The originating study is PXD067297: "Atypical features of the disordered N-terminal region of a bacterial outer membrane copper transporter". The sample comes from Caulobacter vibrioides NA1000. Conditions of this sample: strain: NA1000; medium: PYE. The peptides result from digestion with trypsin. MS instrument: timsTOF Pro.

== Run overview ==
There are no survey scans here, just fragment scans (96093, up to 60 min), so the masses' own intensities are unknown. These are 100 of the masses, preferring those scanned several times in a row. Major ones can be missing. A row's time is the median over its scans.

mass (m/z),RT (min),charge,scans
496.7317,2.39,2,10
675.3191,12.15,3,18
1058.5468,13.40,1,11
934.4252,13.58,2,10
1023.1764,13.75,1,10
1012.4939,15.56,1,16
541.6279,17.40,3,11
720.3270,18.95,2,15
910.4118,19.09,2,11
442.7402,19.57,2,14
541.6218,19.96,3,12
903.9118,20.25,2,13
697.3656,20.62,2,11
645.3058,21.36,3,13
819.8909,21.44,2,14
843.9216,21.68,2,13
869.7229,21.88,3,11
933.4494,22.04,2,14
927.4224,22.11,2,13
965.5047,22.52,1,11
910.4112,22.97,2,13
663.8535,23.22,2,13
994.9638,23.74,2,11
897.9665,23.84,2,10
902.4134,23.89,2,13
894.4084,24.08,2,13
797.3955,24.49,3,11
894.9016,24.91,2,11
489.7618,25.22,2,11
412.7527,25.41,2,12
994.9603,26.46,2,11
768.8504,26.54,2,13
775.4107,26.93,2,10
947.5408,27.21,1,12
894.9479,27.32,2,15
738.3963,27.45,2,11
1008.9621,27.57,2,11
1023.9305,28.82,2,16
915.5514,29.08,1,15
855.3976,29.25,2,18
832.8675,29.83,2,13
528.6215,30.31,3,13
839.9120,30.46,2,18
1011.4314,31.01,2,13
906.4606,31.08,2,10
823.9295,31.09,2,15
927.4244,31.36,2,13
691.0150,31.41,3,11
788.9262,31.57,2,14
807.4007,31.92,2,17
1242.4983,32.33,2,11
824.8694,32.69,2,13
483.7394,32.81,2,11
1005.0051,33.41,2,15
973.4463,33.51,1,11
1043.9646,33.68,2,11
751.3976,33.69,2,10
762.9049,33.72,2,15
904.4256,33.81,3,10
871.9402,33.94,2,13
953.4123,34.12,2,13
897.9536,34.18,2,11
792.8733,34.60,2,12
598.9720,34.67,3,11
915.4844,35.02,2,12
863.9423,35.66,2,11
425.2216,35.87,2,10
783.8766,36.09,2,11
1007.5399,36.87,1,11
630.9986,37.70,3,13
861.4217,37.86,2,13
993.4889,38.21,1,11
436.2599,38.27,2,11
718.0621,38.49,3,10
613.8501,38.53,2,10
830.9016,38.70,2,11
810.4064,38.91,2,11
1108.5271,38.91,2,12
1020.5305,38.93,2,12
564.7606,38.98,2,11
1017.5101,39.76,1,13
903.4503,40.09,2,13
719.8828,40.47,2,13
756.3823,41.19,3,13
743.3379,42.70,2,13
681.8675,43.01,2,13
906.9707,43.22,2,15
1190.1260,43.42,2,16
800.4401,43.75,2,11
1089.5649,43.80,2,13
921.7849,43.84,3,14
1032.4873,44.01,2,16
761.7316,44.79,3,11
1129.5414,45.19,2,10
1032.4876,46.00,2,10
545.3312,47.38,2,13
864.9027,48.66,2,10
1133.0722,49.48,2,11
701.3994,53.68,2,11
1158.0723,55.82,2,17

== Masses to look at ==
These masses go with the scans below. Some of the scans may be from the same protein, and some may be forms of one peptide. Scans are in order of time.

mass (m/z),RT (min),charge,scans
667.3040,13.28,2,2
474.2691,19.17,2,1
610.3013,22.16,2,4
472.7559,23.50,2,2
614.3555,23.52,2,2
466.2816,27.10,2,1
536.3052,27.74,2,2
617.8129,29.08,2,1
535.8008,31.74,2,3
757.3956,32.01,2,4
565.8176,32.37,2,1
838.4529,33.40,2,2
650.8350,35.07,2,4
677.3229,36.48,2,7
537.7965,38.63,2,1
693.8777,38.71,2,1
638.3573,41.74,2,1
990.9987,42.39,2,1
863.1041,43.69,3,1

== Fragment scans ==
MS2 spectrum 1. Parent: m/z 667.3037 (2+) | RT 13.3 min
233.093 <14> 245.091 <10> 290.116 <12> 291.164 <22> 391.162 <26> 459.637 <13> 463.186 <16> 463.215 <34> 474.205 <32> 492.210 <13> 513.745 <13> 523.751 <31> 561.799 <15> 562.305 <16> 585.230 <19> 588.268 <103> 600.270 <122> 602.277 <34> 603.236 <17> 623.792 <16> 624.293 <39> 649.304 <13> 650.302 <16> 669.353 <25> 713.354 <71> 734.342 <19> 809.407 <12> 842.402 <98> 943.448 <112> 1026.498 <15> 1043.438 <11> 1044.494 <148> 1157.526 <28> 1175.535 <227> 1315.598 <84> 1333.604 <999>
Ions assigned: y3+ +GSK = 291.16, y5+ +GD = 463.22, y6+ +H = 600.27, y7+ +I = 713.35, y8+ +E = 842.40, y9+ +T = 943.45, y10+ +T = 1044.49, y11+ +M = 1175.54, y11++ = 588.27, y12++ +A = 623.79, b3+ +SAM = 290.12, b4+ +T = 391.16, b5+ +T = 492.21, b7+ +EI = 734.34, b10+ +HGD = 1043.44, y10-H2O+ = 1026.50, y10-H2O++ = 513.75, y11-H2O+ = 1157.53, b5-H2O+ = 474.21, b6-H2O+ = 603.24, precursor+ = 1333.60, int MT = 233.09, int MTTE = 463.19
Rank 1: SAMTTEIHGDGSK (prob. 99%)

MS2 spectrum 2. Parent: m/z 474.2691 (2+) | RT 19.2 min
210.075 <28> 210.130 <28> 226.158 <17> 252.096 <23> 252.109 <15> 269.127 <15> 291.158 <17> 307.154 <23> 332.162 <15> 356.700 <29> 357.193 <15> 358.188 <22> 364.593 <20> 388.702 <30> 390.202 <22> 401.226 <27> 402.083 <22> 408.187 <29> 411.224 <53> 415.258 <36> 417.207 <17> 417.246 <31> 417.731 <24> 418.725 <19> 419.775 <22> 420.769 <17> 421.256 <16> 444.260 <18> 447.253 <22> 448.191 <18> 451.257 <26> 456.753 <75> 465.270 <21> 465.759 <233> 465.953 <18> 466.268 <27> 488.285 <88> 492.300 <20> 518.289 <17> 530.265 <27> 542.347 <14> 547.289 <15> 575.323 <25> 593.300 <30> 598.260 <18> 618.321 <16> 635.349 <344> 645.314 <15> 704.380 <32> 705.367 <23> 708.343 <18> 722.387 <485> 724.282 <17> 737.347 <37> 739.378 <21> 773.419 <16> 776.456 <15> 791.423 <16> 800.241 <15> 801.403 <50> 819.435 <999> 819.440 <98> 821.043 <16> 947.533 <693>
Ions assigned: y3+ +IER = 417.25, y4+ +A = 488.29, y5+ +F = 635.35, y6+ +S = 722.39, y7+ +P = 819.44, b2+ +KP = 226.16, b7+ = 773.42, y5-NH3+ = 618.32, y6-H2O+ = 704.38, y6-NH3+ = 705.37, precursor-H2O++ = 465.27, precursor-NH3++ = 465.76, precursor+ = 947.53, int PSF = 332.16
Rank 1: KPSFAIER (prob. 99%)

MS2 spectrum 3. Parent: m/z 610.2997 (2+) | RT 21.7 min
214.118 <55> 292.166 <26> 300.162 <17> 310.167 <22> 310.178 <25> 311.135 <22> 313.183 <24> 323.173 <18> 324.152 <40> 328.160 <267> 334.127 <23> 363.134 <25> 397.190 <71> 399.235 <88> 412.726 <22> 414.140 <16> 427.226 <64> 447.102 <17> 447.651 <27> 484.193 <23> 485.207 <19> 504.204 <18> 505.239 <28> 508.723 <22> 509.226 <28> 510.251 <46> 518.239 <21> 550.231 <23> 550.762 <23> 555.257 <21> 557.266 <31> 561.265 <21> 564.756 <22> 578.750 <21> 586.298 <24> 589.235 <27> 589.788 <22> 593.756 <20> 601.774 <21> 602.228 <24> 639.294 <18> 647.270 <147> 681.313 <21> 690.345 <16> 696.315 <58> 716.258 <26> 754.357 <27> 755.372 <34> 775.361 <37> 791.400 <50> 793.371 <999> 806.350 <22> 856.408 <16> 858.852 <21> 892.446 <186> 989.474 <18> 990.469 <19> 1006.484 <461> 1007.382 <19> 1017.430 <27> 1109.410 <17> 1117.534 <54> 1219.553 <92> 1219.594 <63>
Ions assigned: y2+ +YK = 310.18, y4+ +AE = 510.25, y5+ +E = 639.29, y6+ +G = 696.32, y7+ +P = 793.37, y7++ = 397.19, y8+ +V = 892.45, y9+ +N = 1006.48, b2+ +NV = 214.12, b3+ +N = 328.16, b4+ +V = 427.23, y2-H2O+ = 292.17, y7-H2O+ = 775.36, y9-NH3+ = 989.47, b3-NH3+ = 311.14, a3+ = 300.16, a4+ = 399.24, precursor+ = 1219.59, int PGEAEY = 647.27
Rank 1: NVNVPGEAEYK (prob. 99%)

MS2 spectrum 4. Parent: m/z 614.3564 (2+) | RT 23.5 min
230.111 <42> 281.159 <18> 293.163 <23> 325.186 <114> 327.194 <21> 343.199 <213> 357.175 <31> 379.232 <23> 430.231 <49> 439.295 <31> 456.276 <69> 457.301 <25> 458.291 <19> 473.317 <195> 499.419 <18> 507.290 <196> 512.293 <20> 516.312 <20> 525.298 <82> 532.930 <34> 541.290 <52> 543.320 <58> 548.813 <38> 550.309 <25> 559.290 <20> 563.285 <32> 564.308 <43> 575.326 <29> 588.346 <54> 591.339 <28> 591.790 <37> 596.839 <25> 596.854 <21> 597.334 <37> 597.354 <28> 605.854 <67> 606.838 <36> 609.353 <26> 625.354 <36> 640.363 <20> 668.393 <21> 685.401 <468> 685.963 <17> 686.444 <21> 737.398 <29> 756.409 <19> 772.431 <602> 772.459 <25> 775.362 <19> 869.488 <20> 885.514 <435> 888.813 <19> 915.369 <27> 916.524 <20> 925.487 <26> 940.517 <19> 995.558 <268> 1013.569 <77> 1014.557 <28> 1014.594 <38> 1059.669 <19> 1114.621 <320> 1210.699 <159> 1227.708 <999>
Ions assigned: y4+ = 473.32, y5+ +D = 588.35, y6+ +P = 685.40, y7+ +S = 772.43, y8+ +L = 885.51, y9+ +Q = 1013.57, y9++ = 507.29, y10+ +T = 1114.62, b3+ +LTQ = 343.20, b4+ +L = 456.28, b5+ +S = 543.32, b6+ +P = 640.36, b9+ +DLG = 925.49, y9-H2O+ = 995.56, y10-H2O++ = 548.81, b3-H2O+ = 325.19, b5-H2O+ = 525.30, precursor-NH3++ = 605.85, precursor+ = 1227.71, int TQLS = 430.23
Rank 1: LTQLSPDLGKR (prob. 99%)

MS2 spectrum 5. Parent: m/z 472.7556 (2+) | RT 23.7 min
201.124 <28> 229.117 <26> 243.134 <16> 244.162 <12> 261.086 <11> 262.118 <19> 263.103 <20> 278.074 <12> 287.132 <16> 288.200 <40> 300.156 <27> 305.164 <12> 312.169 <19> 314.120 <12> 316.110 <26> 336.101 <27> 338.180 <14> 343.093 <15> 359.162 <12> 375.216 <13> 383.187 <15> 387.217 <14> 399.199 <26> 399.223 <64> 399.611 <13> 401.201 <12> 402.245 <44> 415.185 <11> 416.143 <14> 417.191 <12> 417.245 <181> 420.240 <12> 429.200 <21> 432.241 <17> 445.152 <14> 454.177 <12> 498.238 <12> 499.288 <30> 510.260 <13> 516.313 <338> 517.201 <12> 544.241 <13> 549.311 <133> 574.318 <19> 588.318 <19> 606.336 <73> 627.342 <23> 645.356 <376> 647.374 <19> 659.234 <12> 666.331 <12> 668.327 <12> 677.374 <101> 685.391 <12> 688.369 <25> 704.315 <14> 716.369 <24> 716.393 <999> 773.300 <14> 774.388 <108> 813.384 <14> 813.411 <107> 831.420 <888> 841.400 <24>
Ions assigned: y3+ +IER = 417.25, y4+ +V = 516.31, y5+ +E = 645.36, y6+ +A = 716.39, y7+ +D = 831.42, b2+ +ID = 229.12, b3+ +A = 300.16, b4+ +E = 429.20, y2-NH3+ = 287.13, y4-NH3+ = 499.29, y5-H2O+ = 627.34, y7-H2O+ = 813.41, b5-H2O+ = 510.26, a2+ = 201.12, a4+ = 401.20, int IE = 243.13, int DAEV = 415.19
Rank 1: IDAEVIER (prob. 50%) / LDAEVIER (prob. 50%)

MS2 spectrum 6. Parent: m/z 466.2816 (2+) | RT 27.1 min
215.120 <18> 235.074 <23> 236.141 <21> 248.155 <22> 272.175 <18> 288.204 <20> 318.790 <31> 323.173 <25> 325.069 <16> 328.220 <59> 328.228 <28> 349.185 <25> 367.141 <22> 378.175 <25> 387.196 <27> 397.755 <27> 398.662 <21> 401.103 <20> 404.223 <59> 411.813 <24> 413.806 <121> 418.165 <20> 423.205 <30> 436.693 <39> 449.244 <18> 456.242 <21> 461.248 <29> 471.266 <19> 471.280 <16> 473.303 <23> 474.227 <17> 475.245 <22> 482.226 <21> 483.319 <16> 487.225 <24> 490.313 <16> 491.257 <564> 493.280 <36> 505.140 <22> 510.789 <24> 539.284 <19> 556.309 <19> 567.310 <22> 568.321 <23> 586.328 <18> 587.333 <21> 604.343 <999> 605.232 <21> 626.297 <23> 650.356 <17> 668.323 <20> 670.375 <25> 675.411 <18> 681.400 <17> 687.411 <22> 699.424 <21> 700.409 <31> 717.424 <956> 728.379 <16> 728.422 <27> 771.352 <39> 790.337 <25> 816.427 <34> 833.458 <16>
Ions assigned: y4+ = 404.22, y5+ +S = 491.26, y6+ +L = 604.34, y7+ +I = 717.42, b3+ +TLI = 328.22, y4-NH3+ = 387.20, y5-NH3+ = 474.23, y6-H2O+ = 586.33, y7-H2O+ = 699.42, y7-NH3+ = 700.41
Rank 1: TLILSTGAR (prob. 99%)

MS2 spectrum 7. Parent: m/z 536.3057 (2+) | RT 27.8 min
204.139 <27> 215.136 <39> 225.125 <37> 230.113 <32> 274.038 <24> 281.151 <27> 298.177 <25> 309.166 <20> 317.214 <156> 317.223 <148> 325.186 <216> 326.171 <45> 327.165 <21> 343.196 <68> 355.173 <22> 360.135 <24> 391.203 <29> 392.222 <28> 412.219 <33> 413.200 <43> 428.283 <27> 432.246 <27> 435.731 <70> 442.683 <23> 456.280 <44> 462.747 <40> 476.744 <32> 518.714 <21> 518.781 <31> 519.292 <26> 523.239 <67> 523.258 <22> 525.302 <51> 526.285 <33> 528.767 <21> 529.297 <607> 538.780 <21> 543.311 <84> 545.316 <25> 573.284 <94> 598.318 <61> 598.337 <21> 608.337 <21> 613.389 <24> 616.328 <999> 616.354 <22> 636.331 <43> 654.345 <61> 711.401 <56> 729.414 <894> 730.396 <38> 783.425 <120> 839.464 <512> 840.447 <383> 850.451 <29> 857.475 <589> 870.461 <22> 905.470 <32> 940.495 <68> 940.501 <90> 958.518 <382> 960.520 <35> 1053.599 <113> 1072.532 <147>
Against scan 4, the neutral mass is about 156.10 Da lighter. Shared peaks include that scan's b3+, b4+ and b5+. Shifted by that mass: that scan's y4+ to 317.21 (y3+ here), y5+ to 432.25 (y4+ here), y6+ to 529.30 (y5+ here), y7+ to 616.33 (y6+ here), y8+ to 729.41 (y7+ here).
Ions assigned: y3+ +LGK = 317.21, y4+ +D = 432.25, y5+ +P = 529.30, y6+ +S = 616.33, y7+ +L = 729.41, y8+ +Q = 857.48, y9+ +T = 958.52, b2+ +LT = 215.14, b3+ +Q = 343.20, b4+ +L = 456.28, b5+ +S = 543.31, y6-H2O+ = 598.32, y7-H2O+ = 711.40, y8-H2O+ = 839.46, y8-NH3+ = 840.45, y9-H2O+ = 940.50, b3-H2O+ = 325.19, b3-NH3+ = 326.17, b5-H2O+ = 525.30, b5-NH3+ = 526.29, b8-H2O+ = 850.45, a4+ = 428.28, int TQ = 230.11, int LSP = 298.18, int LSPD = 413.20
Rank 1: LTQLSPDLGK (prob. 99%)

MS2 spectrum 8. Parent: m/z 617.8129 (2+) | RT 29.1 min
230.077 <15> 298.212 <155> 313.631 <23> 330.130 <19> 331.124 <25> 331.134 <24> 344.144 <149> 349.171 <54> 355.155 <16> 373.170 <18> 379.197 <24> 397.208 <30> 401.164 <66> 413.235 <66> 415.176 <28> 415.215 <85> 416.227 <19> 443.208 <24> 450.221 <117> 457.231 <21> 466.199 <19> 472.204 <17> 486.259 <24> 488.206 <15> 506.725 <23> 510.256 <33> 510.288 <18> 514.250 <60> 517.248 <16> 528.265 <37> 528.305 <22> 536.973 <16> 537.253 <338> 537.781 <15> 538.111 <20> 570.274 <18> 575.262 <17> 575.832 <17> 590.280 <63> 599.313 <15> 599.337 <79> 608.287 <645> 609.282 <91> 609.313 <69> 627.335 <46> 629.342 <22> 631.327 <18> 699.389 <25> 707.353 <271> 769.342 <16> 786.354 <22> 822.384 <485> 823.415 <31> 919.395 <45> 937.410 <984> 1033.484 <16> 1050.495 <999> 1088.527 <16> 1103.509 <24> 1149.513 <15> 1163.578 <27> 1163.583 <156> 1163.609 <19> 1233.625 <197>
Ions assigned: y3+ +SDK = 349.17, y4+ +T = 450.22, y5+ +S = 537.25, y6+ +A = 608.29, y7+ +V = 707.35, y8+ +D = 822.38, y9+ +D = 937.41, y10+ +L = 1050.50, y11+ +L = 1163.58, b3+ +ALL = 298.21, b4+ +D = 413.24, b5+ +D = 528.27, b6+ +V = 627.34, y6-H2O+ = 590.28, y9-H2O+ = 919.40, b5-H2O+ = 510.26, a6+ = 599.34, int DDV = 330.13, int LDD = 344.14, int DVAS = 373.17, int DDVA = 401.16, int LLDD = 457.23
Rank 1: ALLDDVASTSDK (prob. 99%)

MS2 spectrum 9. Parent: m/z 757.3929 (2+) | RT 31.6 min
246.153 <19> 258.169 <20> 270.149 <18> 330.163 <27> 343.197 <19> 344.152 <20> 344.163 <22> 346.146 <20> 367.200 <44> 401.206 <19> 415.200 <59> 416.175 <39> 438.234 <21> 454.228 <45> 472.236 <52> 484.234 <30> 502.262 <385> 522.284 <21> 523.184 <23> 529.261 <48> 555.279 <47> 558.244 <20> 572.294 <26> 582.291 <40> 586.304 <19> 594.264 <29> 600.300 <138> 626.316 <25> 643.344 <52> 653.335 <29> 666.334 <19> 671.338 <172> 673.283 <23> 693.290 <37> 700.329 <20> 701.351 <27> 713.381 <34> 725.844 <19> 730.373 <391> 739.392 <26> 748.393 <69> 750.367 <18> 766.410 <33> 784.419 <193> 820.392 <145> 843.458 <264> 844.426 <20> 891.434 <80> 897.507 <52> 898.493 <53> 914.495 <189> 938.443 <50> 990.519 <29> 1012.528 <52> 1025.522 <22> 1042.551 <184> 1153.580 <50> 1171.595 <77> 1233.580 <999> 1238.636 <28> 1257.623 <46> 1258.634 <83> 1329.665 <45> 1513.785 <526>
Ions assigned: y4+ = 502.26, y6+ +ID = 730.37, y7+ +L = 843.46, y8+ +A = 914.50, y9+ +Q = 1042.55, y10+ +E = 1171.60, y10++ = 586.30, y11+ +S = 1258.63, y12+ +A = 1329.67, b4+ = 343.20, b5+ +E = 472.24, b6+ +Q = 600.30, b7+ +A = 671.34, b8+ +L = 784.42, b9+ +I = 897.51, b10+ +D = 1012.53, b12+ +PE = 1238.64, y9-NH3+ = 1025.52, y10-H2O+ = 1153.58, b5-H2O+ = 454.23, b6-H2O+ = 582.29, b7-H2O+ = 653.34, b8-H2O+ = 766.41, a7+ = 643.34, precursor-H2O++ = 748.39, precursor+ = 1513.79, int ASEQ = 416.18
Rank 1: LAASEQALIDPETR (prob. 99%)
Probably co-isolated: DYPM[Oxidation]VAPNYAEAR, 2+, precursor 756.84. Ions: b4+ = 523.18, b6+ = 693.29, y7+ = 820.39, y8+ = 891.43

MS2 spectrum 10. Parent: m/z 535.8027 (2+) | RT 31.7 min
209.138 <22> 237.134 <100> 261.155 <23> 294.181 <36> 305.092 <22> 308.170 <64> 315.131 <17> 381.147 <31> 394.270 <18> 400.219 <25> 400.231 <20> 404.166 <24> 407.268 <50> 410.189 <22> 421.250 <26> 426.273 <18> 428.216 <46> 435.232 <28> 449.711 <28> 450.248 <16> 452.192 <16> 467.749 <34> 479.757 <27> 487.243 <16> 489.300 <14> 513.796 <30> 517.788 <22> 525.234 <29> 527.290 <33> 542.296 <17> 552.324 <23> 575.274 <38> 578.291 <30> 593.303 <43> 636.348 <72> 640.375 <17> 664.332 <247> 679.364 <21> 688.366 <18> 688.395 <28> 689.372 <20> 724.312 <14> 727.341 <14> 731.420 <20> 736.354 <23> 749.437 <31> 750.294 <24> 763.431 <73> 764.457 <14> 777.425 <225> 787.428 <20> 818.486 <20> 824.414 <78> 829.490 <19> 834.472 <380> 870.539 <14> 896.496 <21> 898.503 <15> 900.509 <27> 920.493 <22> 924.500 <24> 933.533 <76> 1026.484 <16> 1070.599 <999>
Ions assigned: y2+ +FK = 294.18, y3+ +L = 407.27, y7+ = 763.43, y8+ +A = 834.47, y9+ +V = 933.53, b2+ +HV = 237.13, b3+ +A = 308.17, b4+ +I = 421.25, b6+ +DG = 593.30, b7+ +A = 664.33, b8+ +L = 777.43, b9+ +F = 924.50, a2+ = 209.14, a7+ = 636.35, a9+ = 896.50, precursor-NH3++ = 527.29, precursor+ = 1070.60
Rank 1: HVAIDGALFK (prob. 99%)

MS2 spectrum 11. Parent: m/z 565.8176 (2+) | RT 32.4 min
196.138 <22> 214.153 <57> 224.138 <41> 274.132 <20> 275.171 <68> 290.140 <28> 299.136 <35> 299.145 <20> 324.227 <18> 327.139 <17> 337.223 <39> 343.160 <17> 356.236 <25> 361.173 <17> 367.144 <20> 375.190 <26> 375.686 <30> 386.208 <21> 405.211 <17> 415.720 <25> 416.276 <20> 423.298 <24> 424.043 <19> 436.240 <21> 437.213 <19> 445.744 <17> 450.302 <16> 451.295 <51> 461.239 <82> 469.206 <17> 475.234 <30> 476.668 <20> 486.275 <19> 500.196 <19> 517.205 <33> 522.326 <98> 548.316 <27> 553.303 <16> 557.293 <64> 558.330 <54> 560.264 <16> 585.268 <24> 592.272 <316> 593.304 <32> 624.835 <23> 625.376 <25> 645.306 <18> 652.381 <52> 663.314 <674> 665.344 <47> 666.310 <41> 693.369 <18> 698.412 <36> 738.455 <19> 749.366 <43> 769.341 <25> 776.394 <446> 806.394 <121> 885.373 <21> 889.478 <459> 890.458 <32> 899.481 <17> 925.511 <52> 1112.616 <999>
Ions assigned: y3+ +GAK = 275.17, y5+ +GE = 461.24, y6+ +M = 592.27, y7+ +A = 663.31, y8+ +I = 776.39, y9+ +I = 889.48, y4-H2O+ = 386.21, y7-H2O+ = 645.31, y9-H2O++ = 436.24, b2-H2O+ = 224.14, b3-H2O+ = 337.22, b4-H2O+ = 450.30, b4-NH3+ = 451.30, b5-NH3+ = 522.33, b6-H2O+ = 652.38, a2+ = 214.15, precursor-NH3++ = 557.29
Rank 1: QIIIAMGEGAK (prob. 99%)

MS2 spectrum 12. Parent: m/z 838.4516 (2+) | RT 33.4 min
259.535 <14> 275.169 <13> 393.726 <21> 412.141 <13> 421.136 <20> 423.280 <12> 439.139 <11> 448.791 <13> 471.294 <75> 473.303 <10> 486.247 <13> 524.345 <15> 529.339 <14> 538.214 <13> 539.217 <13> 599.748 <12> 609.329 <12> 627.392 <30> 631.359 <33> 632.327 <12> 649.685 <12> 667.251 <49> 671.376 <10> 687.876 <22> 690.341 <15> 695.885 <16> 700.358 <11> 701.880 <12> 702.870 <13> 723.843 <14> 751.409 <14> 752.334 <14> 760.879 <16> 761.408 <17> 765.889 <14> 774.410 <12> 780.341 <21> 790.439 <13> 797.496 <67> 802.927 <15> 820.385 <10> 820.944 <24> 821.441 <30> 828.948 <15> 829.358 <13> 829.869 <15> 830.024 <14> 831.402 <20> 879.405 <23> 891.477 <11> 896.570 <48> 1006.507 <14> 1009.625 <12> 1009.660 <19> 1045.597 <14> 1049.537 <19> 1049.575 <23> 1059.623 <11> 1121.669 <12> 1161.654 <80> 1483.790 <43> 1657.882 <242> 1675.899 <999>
Ions assigned: y7+ = 790.44, y8+ +T = 891.48, y10+ +AS = 1049.58, y12++ +DV = 632.33, y15++ +LLD = 802.93, b6-H2O+ = 609.33
Rank 1: ALLDDVASTSDKVSVR (prob. 90%)

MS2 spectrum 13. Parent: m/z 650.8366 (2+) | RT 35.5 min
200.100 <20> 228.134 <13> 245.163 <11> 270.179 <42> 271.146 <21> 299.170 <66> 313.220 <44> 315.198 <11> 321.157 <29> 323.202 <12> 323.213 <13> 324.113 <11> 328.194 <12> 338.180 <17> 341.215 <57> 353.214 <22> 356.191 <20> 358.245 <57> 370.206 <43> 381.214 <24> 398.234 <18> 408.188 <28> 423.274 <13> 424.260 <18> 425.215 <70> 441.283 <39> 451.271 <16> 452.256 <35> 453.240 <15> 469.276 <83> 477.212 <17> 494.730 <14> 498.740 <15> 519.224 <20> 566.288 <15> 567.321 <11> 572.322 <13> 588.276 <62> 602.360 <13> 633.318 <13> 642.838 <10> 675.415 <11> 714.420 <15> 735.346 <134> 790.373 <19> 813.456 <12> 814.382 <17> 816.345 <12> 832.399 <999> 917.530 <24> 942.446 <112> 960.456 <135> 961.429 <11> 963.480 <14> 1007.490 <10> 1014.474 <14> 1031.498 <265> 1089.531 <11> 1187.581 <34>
Ions assigned: y2+ +YR = 338.18, y3+ +S = 425.22, y4+ +Y = 588.28, y5+ +F = 735.35, y6+ +P = 832.40, y7+ +Q = 960.46, y8+ +A = 1031.50, y10+ +GV = 1187.58, b3+ +IGV = 270.18, b4+ +A = 341.22, b5+ +Q = 469.28, b9+ = 963.48, y2-NH3+ = 321.16, y3-NH3+ = 408.19, y6-H2O+ = 814.38, y7-H2O+ = 942.45, y8-NH3+ = 1014.47, b4-H2O+ = 323.21, b5-H2O+ = 451.27, b5-NH3+ = 452.26, a5+ = 441.28, int AQ = 200.10, int GVA = 228.13, int VAQ = 299.17, int GVAQ = 356.19
Rank 1: IGVAQPFYSYR (prob. 99%)

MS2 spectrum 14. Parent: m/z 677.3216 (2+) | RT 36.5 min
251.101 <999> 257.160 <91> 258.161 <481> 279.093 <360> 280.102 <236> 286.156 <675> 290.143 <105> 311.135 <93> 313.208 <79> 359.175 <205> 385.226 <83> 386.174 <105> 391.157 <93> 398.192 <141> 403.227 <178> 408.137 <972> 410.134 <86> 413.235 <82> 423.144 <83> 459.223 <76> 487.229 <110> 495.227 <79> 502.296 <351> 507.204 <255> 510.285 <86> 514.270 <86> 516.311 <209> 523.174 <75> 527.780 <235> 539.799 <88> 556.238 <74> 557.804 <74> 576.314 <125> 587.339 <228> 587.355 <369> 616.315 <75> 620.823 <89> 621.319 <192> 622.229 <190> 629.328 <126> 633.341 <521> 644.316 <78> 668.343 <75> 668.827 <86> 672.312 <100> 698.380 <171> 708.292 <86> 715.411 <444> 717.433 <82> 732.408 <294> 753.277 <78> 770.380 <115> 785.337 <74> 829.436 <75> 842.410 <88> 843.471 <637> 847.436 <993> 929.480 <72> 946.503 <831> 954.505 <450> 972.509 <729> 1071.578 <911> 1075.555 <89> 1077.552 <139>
Ions assigned: y4+ = 502.30, y5+ +M = 633.34, y6+ +V = 732.41, y7+ +D = 847.44, y8+ +V = 946.50, y9+ +E = 1075.56, b2+ +DY = 279.09, b3+ +E = 408.14, b4+ +V = 507.20, b5+ +D = 622.23, y2-H2O+ = 257.16, y5-NH3+ = 616.32, y7-H2O+ = 829.44, y8-NH3+ = 929.48, a2+ = 251.10, int MNL = 359.18, int MNLQ = 487.23
Rank 1: DYEVDVMNLQK (prob. 99%)

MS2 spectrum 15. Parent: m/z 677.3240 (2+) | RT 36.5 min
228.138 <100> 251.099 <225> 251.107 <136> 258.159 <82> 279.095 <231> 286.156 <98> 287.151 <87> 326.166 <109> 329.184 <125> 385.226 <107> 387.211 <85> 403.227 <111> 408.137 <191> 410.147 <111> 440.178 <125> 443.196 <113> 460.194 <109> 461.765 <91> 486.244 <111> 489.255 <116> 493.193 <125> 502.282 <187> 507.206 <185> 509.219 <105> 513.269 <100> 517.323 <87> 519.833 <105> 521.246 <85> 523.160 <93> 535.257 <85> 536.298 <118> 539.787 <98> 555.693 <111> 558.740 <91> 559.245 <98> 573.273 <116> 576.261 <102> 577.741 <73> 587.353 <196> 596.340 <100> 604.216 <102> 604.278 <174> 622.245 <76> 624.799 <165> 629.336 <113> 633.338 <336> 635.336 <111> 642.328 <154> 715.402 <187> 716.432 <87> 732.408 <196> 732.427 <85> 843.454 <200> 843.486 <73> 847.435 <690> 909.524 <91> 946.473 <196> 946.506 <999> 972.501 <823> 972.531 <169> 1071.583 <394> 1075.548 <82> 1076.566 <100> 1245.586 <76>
Same precursor as scan 14 and at about the same time. Shared peaks include scan 14's b2+, b3+, b4+, y5+, y6+, y7+, y8+ and y9+.
Ions assigned: y5+ = 633.34, y6+ +V = 732.41, y7+ +D = 847.44, y8+ +V = 946.51, y9+ +E = 1075.55, b2+ +DY = 279.10, b3+ +E = 408.14, b4+ +V = 507.21, b5+ +D = 622.25, b5-H2O+ = 604.22, a2+ = 251.10
Rank 1: DYEVDVMNLQK (prob. 99%)

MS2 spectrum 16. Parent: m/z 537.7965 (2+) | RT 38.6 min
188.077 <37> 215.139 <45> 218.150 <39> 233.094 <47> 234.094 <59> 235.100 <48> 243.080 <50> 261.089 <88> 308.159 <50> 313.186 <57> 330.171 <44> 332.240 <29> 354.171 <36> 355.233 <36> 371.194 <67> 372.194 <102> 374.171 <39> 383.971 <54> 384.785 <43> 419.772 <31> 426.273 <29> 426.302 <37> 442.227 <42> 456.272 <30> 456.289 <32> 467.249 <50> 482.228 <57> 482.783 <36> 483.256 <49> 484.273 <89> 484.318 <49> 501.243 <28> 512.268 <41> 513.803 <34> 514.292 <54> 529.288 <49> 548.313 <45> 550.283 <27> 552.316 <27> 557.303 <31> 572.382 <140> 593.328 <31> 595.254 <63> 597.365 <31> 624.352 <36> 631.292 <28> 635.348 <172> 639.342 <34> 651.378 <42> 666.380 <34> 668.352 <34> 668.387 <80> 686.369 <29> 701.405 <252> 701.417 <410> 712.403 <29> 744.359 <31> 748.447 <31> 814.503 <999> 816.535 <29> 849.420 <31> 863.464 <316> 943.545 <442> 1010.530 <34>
Ions assigned: y2+ +AK = 218.15, y5+ +QIL = 572.38, y6+ +E = 701.42, y7+ +I = 814.50, y8+ +E = 943.55, b2+ +ME = 261.09, b3+ +I = 374.17, b6+ +EQI = 744.36, b2-H2O+ = 243.08, a2+ = 233.09, precursor-NH3++ = 529.29, int QIL = 355.23, int IEQ = 371.19, int QILA = 426.27, int IEQI = 484.27
Rank 1: MEIEQILAK (prob. 99%)

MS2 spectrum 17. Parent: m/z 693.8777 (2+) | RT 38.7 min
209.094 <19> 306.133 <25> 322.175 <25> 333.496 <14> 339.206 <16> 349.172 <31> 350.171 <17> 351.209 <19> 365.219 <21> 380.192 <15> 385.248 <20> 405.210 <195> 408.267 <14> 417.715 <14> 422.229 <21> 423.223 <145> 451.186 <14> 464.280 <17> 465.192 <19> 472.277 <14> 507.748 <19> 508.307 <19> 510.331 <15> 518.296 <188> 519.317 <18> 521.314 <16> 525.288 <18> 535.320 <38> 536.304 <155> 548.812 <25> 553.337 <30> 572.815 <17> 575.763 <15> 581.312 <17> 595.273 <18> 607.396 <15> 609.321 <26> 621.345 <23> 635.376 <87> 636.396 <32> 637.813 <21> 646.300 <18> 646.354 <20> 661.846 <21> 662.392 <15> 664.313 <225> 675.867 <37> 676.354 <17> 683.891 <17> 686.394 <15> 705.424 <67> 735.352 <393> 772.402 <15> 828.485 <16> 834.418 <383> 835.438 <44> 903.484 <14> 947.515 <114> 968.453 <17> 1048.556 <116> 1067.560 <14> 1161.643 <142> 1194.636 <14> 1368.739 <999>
Ions assigned: y3+ +DSK = 349.17, y6+ +SLD = 664.31, y7+ +A = 735.35, y8+ +V = 834.42, y8++ = 417.72, y9+ +L = 947.52, y10+ +T = 1048.56, y11+ +I = 1161.64, y11++ = 581.31, b3+ +QPI = 339.21, b5+ +TL = 553.34, y6-H2O+ = 646.30, y11-NH3++ = 572.82, y12-NH3++ = 621.35, b2-NH3+ = 209.09, b3-NH3+ = 322.18, b4-NH3+ = 423.22, b5-H2O+ = 535.32, b5-NH3+ = 536.30, b6-NH3+ = 635.38, b7-H2O+ = 705.42, int TLVA = 385.25
Rank 1: QPITLVASLDDSK (prob. 99%)

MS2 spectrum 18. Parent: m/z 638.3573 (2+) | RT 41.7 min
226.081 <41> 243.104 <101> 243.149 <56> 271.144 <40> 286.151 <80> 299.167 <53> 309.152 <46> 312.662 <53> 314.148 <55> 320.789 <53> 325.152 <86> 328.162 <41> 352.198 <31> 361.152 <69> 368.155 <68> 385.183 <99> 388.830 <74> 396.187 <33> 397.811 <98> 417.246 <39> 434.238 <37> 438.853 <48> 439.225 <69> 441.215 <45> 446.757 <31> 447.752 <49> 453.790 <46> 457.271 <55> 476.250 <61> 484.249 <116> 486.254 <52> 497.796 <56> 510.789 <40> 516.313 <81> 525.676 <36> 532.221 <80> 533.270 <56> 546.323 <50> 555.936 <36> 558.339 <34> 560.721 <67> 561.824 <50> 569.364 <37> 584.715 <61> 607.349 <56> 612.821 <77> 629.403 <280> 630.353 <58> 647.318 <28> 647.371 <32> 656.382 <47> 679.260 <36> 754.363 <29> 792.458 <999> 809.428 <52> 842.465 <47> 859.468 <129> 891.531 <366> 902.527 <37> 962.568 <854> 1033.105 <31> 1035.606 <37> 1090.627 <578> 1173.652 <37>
Ions assigned: y3+ +LER = 417.25, y4+ +V = 516.31, y5+ +L = 629.40, y6+ +Y = 792.46, y7+ +V = 891.53, y8+ +A = 962.57, y10+ +GA = 1090.63, b4+ = 314.15, b5+ +A = 385.18, b6+ +V = 484.25, b7+ +Y = 647.32, b9+ +LV = 859.47, y2-H2O+ = 286.15, b3-NH3+ = 226.08, b5-NH3+ = 368.16
Rank 1: NAGAAVYLVLER (prob. 99%)

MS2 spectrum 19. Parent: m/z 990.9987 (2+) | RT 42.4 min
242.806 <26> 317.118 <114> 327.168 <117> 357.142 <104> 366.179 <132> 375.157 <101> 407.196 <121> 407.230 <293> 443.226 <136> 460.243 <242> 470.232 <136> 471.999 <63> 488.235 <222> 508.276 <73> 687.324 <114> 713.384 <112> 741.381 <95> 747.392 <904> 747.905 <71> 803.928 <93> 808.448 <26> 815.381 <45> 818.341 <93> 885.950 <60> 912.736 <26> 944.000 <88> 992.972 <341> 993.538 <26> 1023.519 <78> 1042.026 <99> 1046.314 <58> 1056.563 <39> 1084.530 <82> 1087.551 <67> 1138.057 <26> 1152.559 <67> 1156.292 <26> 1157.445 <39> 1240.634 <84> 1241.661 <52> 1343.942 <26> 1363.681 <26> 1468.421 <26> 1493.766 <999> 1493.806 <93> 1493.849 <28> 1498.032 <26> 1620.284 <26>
Ions assigned: y3+ +PYK = 407.23, y4+ +T = 508.28, y12+ = 1240.63, y15+ +PGV = 1493.77, y15++ = 747.39, y16++ +I = 803.93, b4+ = 375.16, b5+ +I = 488.24, b8+ +PGV = 741.38, b12+ = 1087.55, b4-H2O+ = 357.14, b5-H2O+ = 470.23, a5+ = 460.24, a8+ = 713.38
Rank 1: GETSIPGVFAAGDATVTPYK (prob. 90%)

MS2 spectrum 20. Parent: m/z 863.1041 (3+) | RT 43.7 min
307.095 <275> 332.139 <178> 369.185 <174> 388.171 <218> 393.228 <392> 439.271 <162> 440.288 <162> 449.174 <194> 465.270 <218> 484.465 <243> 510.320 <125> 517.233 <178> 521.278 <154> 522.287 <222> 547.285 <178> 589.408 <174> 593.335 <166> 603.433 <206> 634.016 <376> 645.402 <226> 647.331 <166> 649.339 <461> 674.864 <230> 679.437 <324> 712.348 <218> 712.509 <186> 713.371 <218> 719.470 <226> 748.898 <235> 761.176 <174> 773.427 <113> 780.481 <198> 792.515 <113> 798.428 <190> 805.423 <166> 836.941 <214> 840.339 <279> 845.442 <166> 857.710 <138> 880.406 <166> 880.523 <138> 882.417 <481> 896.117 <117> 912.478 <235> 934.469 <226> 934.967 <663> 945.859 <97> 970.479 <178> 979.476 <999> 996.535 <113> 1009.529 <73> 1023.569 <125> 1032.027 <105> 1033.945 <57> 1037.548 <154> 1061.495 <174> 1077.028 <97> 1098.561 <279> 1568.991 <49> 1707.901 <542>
Ions assigned: y3+ +AFR = 393.23, y5+ +GA = 521.28, y7+ +GA = 649.34, y9+ +C[Carbamidomethyl]A = 880.41, y10+ +V = 979.48, b7+ = 679.44, b8+ +T = 780.48, b10+ +DT = 996.54, b17+ = 1707.90, b18++ +C[Carbamidomethyl] = 934.47, b17-H2O++ = 845.44
Rank 1: RAPLAGLTDTPTDDALVC[Carbamidomethyl]AGAGAAFR (prob. 90%)

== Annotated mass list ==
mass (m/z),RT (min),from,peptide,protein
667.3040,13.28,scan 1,SAMTTEIHGDGSK,Thioredoxin reductase (A0A0H3CAI8)
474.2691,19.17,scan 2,KPSFAIER,Thioredoxin reductase (A0A0H3CAI8)
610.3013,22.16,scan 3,NVNVPGEAEYK,Thioredoxin reductase (A0A0H3CAI8)
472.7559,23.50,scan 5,IDAEVIER (I or L uncertain),Thioredoxin reductase (A0A0H3CAI8)
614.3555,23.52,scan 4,LTQLSPDLGKR,"Arginine N-succinyltransferase, beta chain (A0A0H3C7E0)"
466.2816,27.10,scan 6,TLILSTGAR,Thioredoxin reductase (A0A0H3CAI8)
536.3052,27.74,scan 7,LTQLSPDLGK,"Arginine N-succinyltransferase, beta chain (A0A0H3C7E0)"
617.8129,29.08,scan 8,ALLDDVASTSDK,Thioredoxin reductase (A0A0H3CAI8)
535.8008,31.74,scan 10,HVAIDGALFK,Thioredoxin reductase (A0A0H3CAI8)
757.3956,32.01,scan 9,LAASEQALIDPETR,"Arginine N-succinyltransferase, beta chain (A0A0H3C7E0)"
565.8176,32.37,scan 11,QIIIAMGEGAK,Thioredoxin reductase (A0A0H3CAI8)
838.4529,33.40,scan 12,ALLDDVASTSDKVSVR,Thioredoxin reductase (A0A0H3CAI8)
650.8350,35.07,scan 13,IGVAQPFYSYR,"Arginine N-succinyltransferase, beta chain (A0A0H3C7E0)"
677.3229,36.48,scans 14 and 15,DYEVDVMNLQK,Thioredoxin reductase (A0A0H3CAI8)
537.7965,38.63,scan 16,MEIEQILAK,Thioredoxin reductase (A0A0H3CAI8)
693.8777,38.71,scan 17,QPITLVASLDDSK,Thioredoxin reductase (A0A0H3CAI8)
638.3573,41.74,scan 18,NAGAAVYLVLER,"Arginine N-succinyltransferase, beta chain (A0A0H3C7E0)"
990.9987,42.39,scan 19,GETSIPGVFAAGDATVTPYK,Thioredoxin reductase (A0A0H3CAI8)
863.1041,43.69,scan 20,RAPLAGLTDTPTDDALVC[Carbamidomethyl]AGAGAAFR,"Arginine N-succinyltransferase, beta chain (A0A0H3C7E0)"

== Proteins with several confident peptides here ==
- Scans 1, 2, 3, 5, 6, 8, 10, 11, 12, 14, 15, 16, 17 and 19: 13 peptides of Thioredoxin reductase (CCNA_03013, A0A0H3CAI8). These scans cover residues 19-31, 38-53, 61-68, 103-110, 150-159, 185-193, 278-288, 316-324, 327-337, 410-422 and 476-506 of its 527 residues.
- Scans 4, 7, 9, 13, 18 and 20: 6 peptides of Arginine N-succinyltransferase, beta chain (CCNA_00617, A0A0H3C7E0). These scans cover residues 53-78, 92-102, 106-116 and 286-311 of its 347 residues.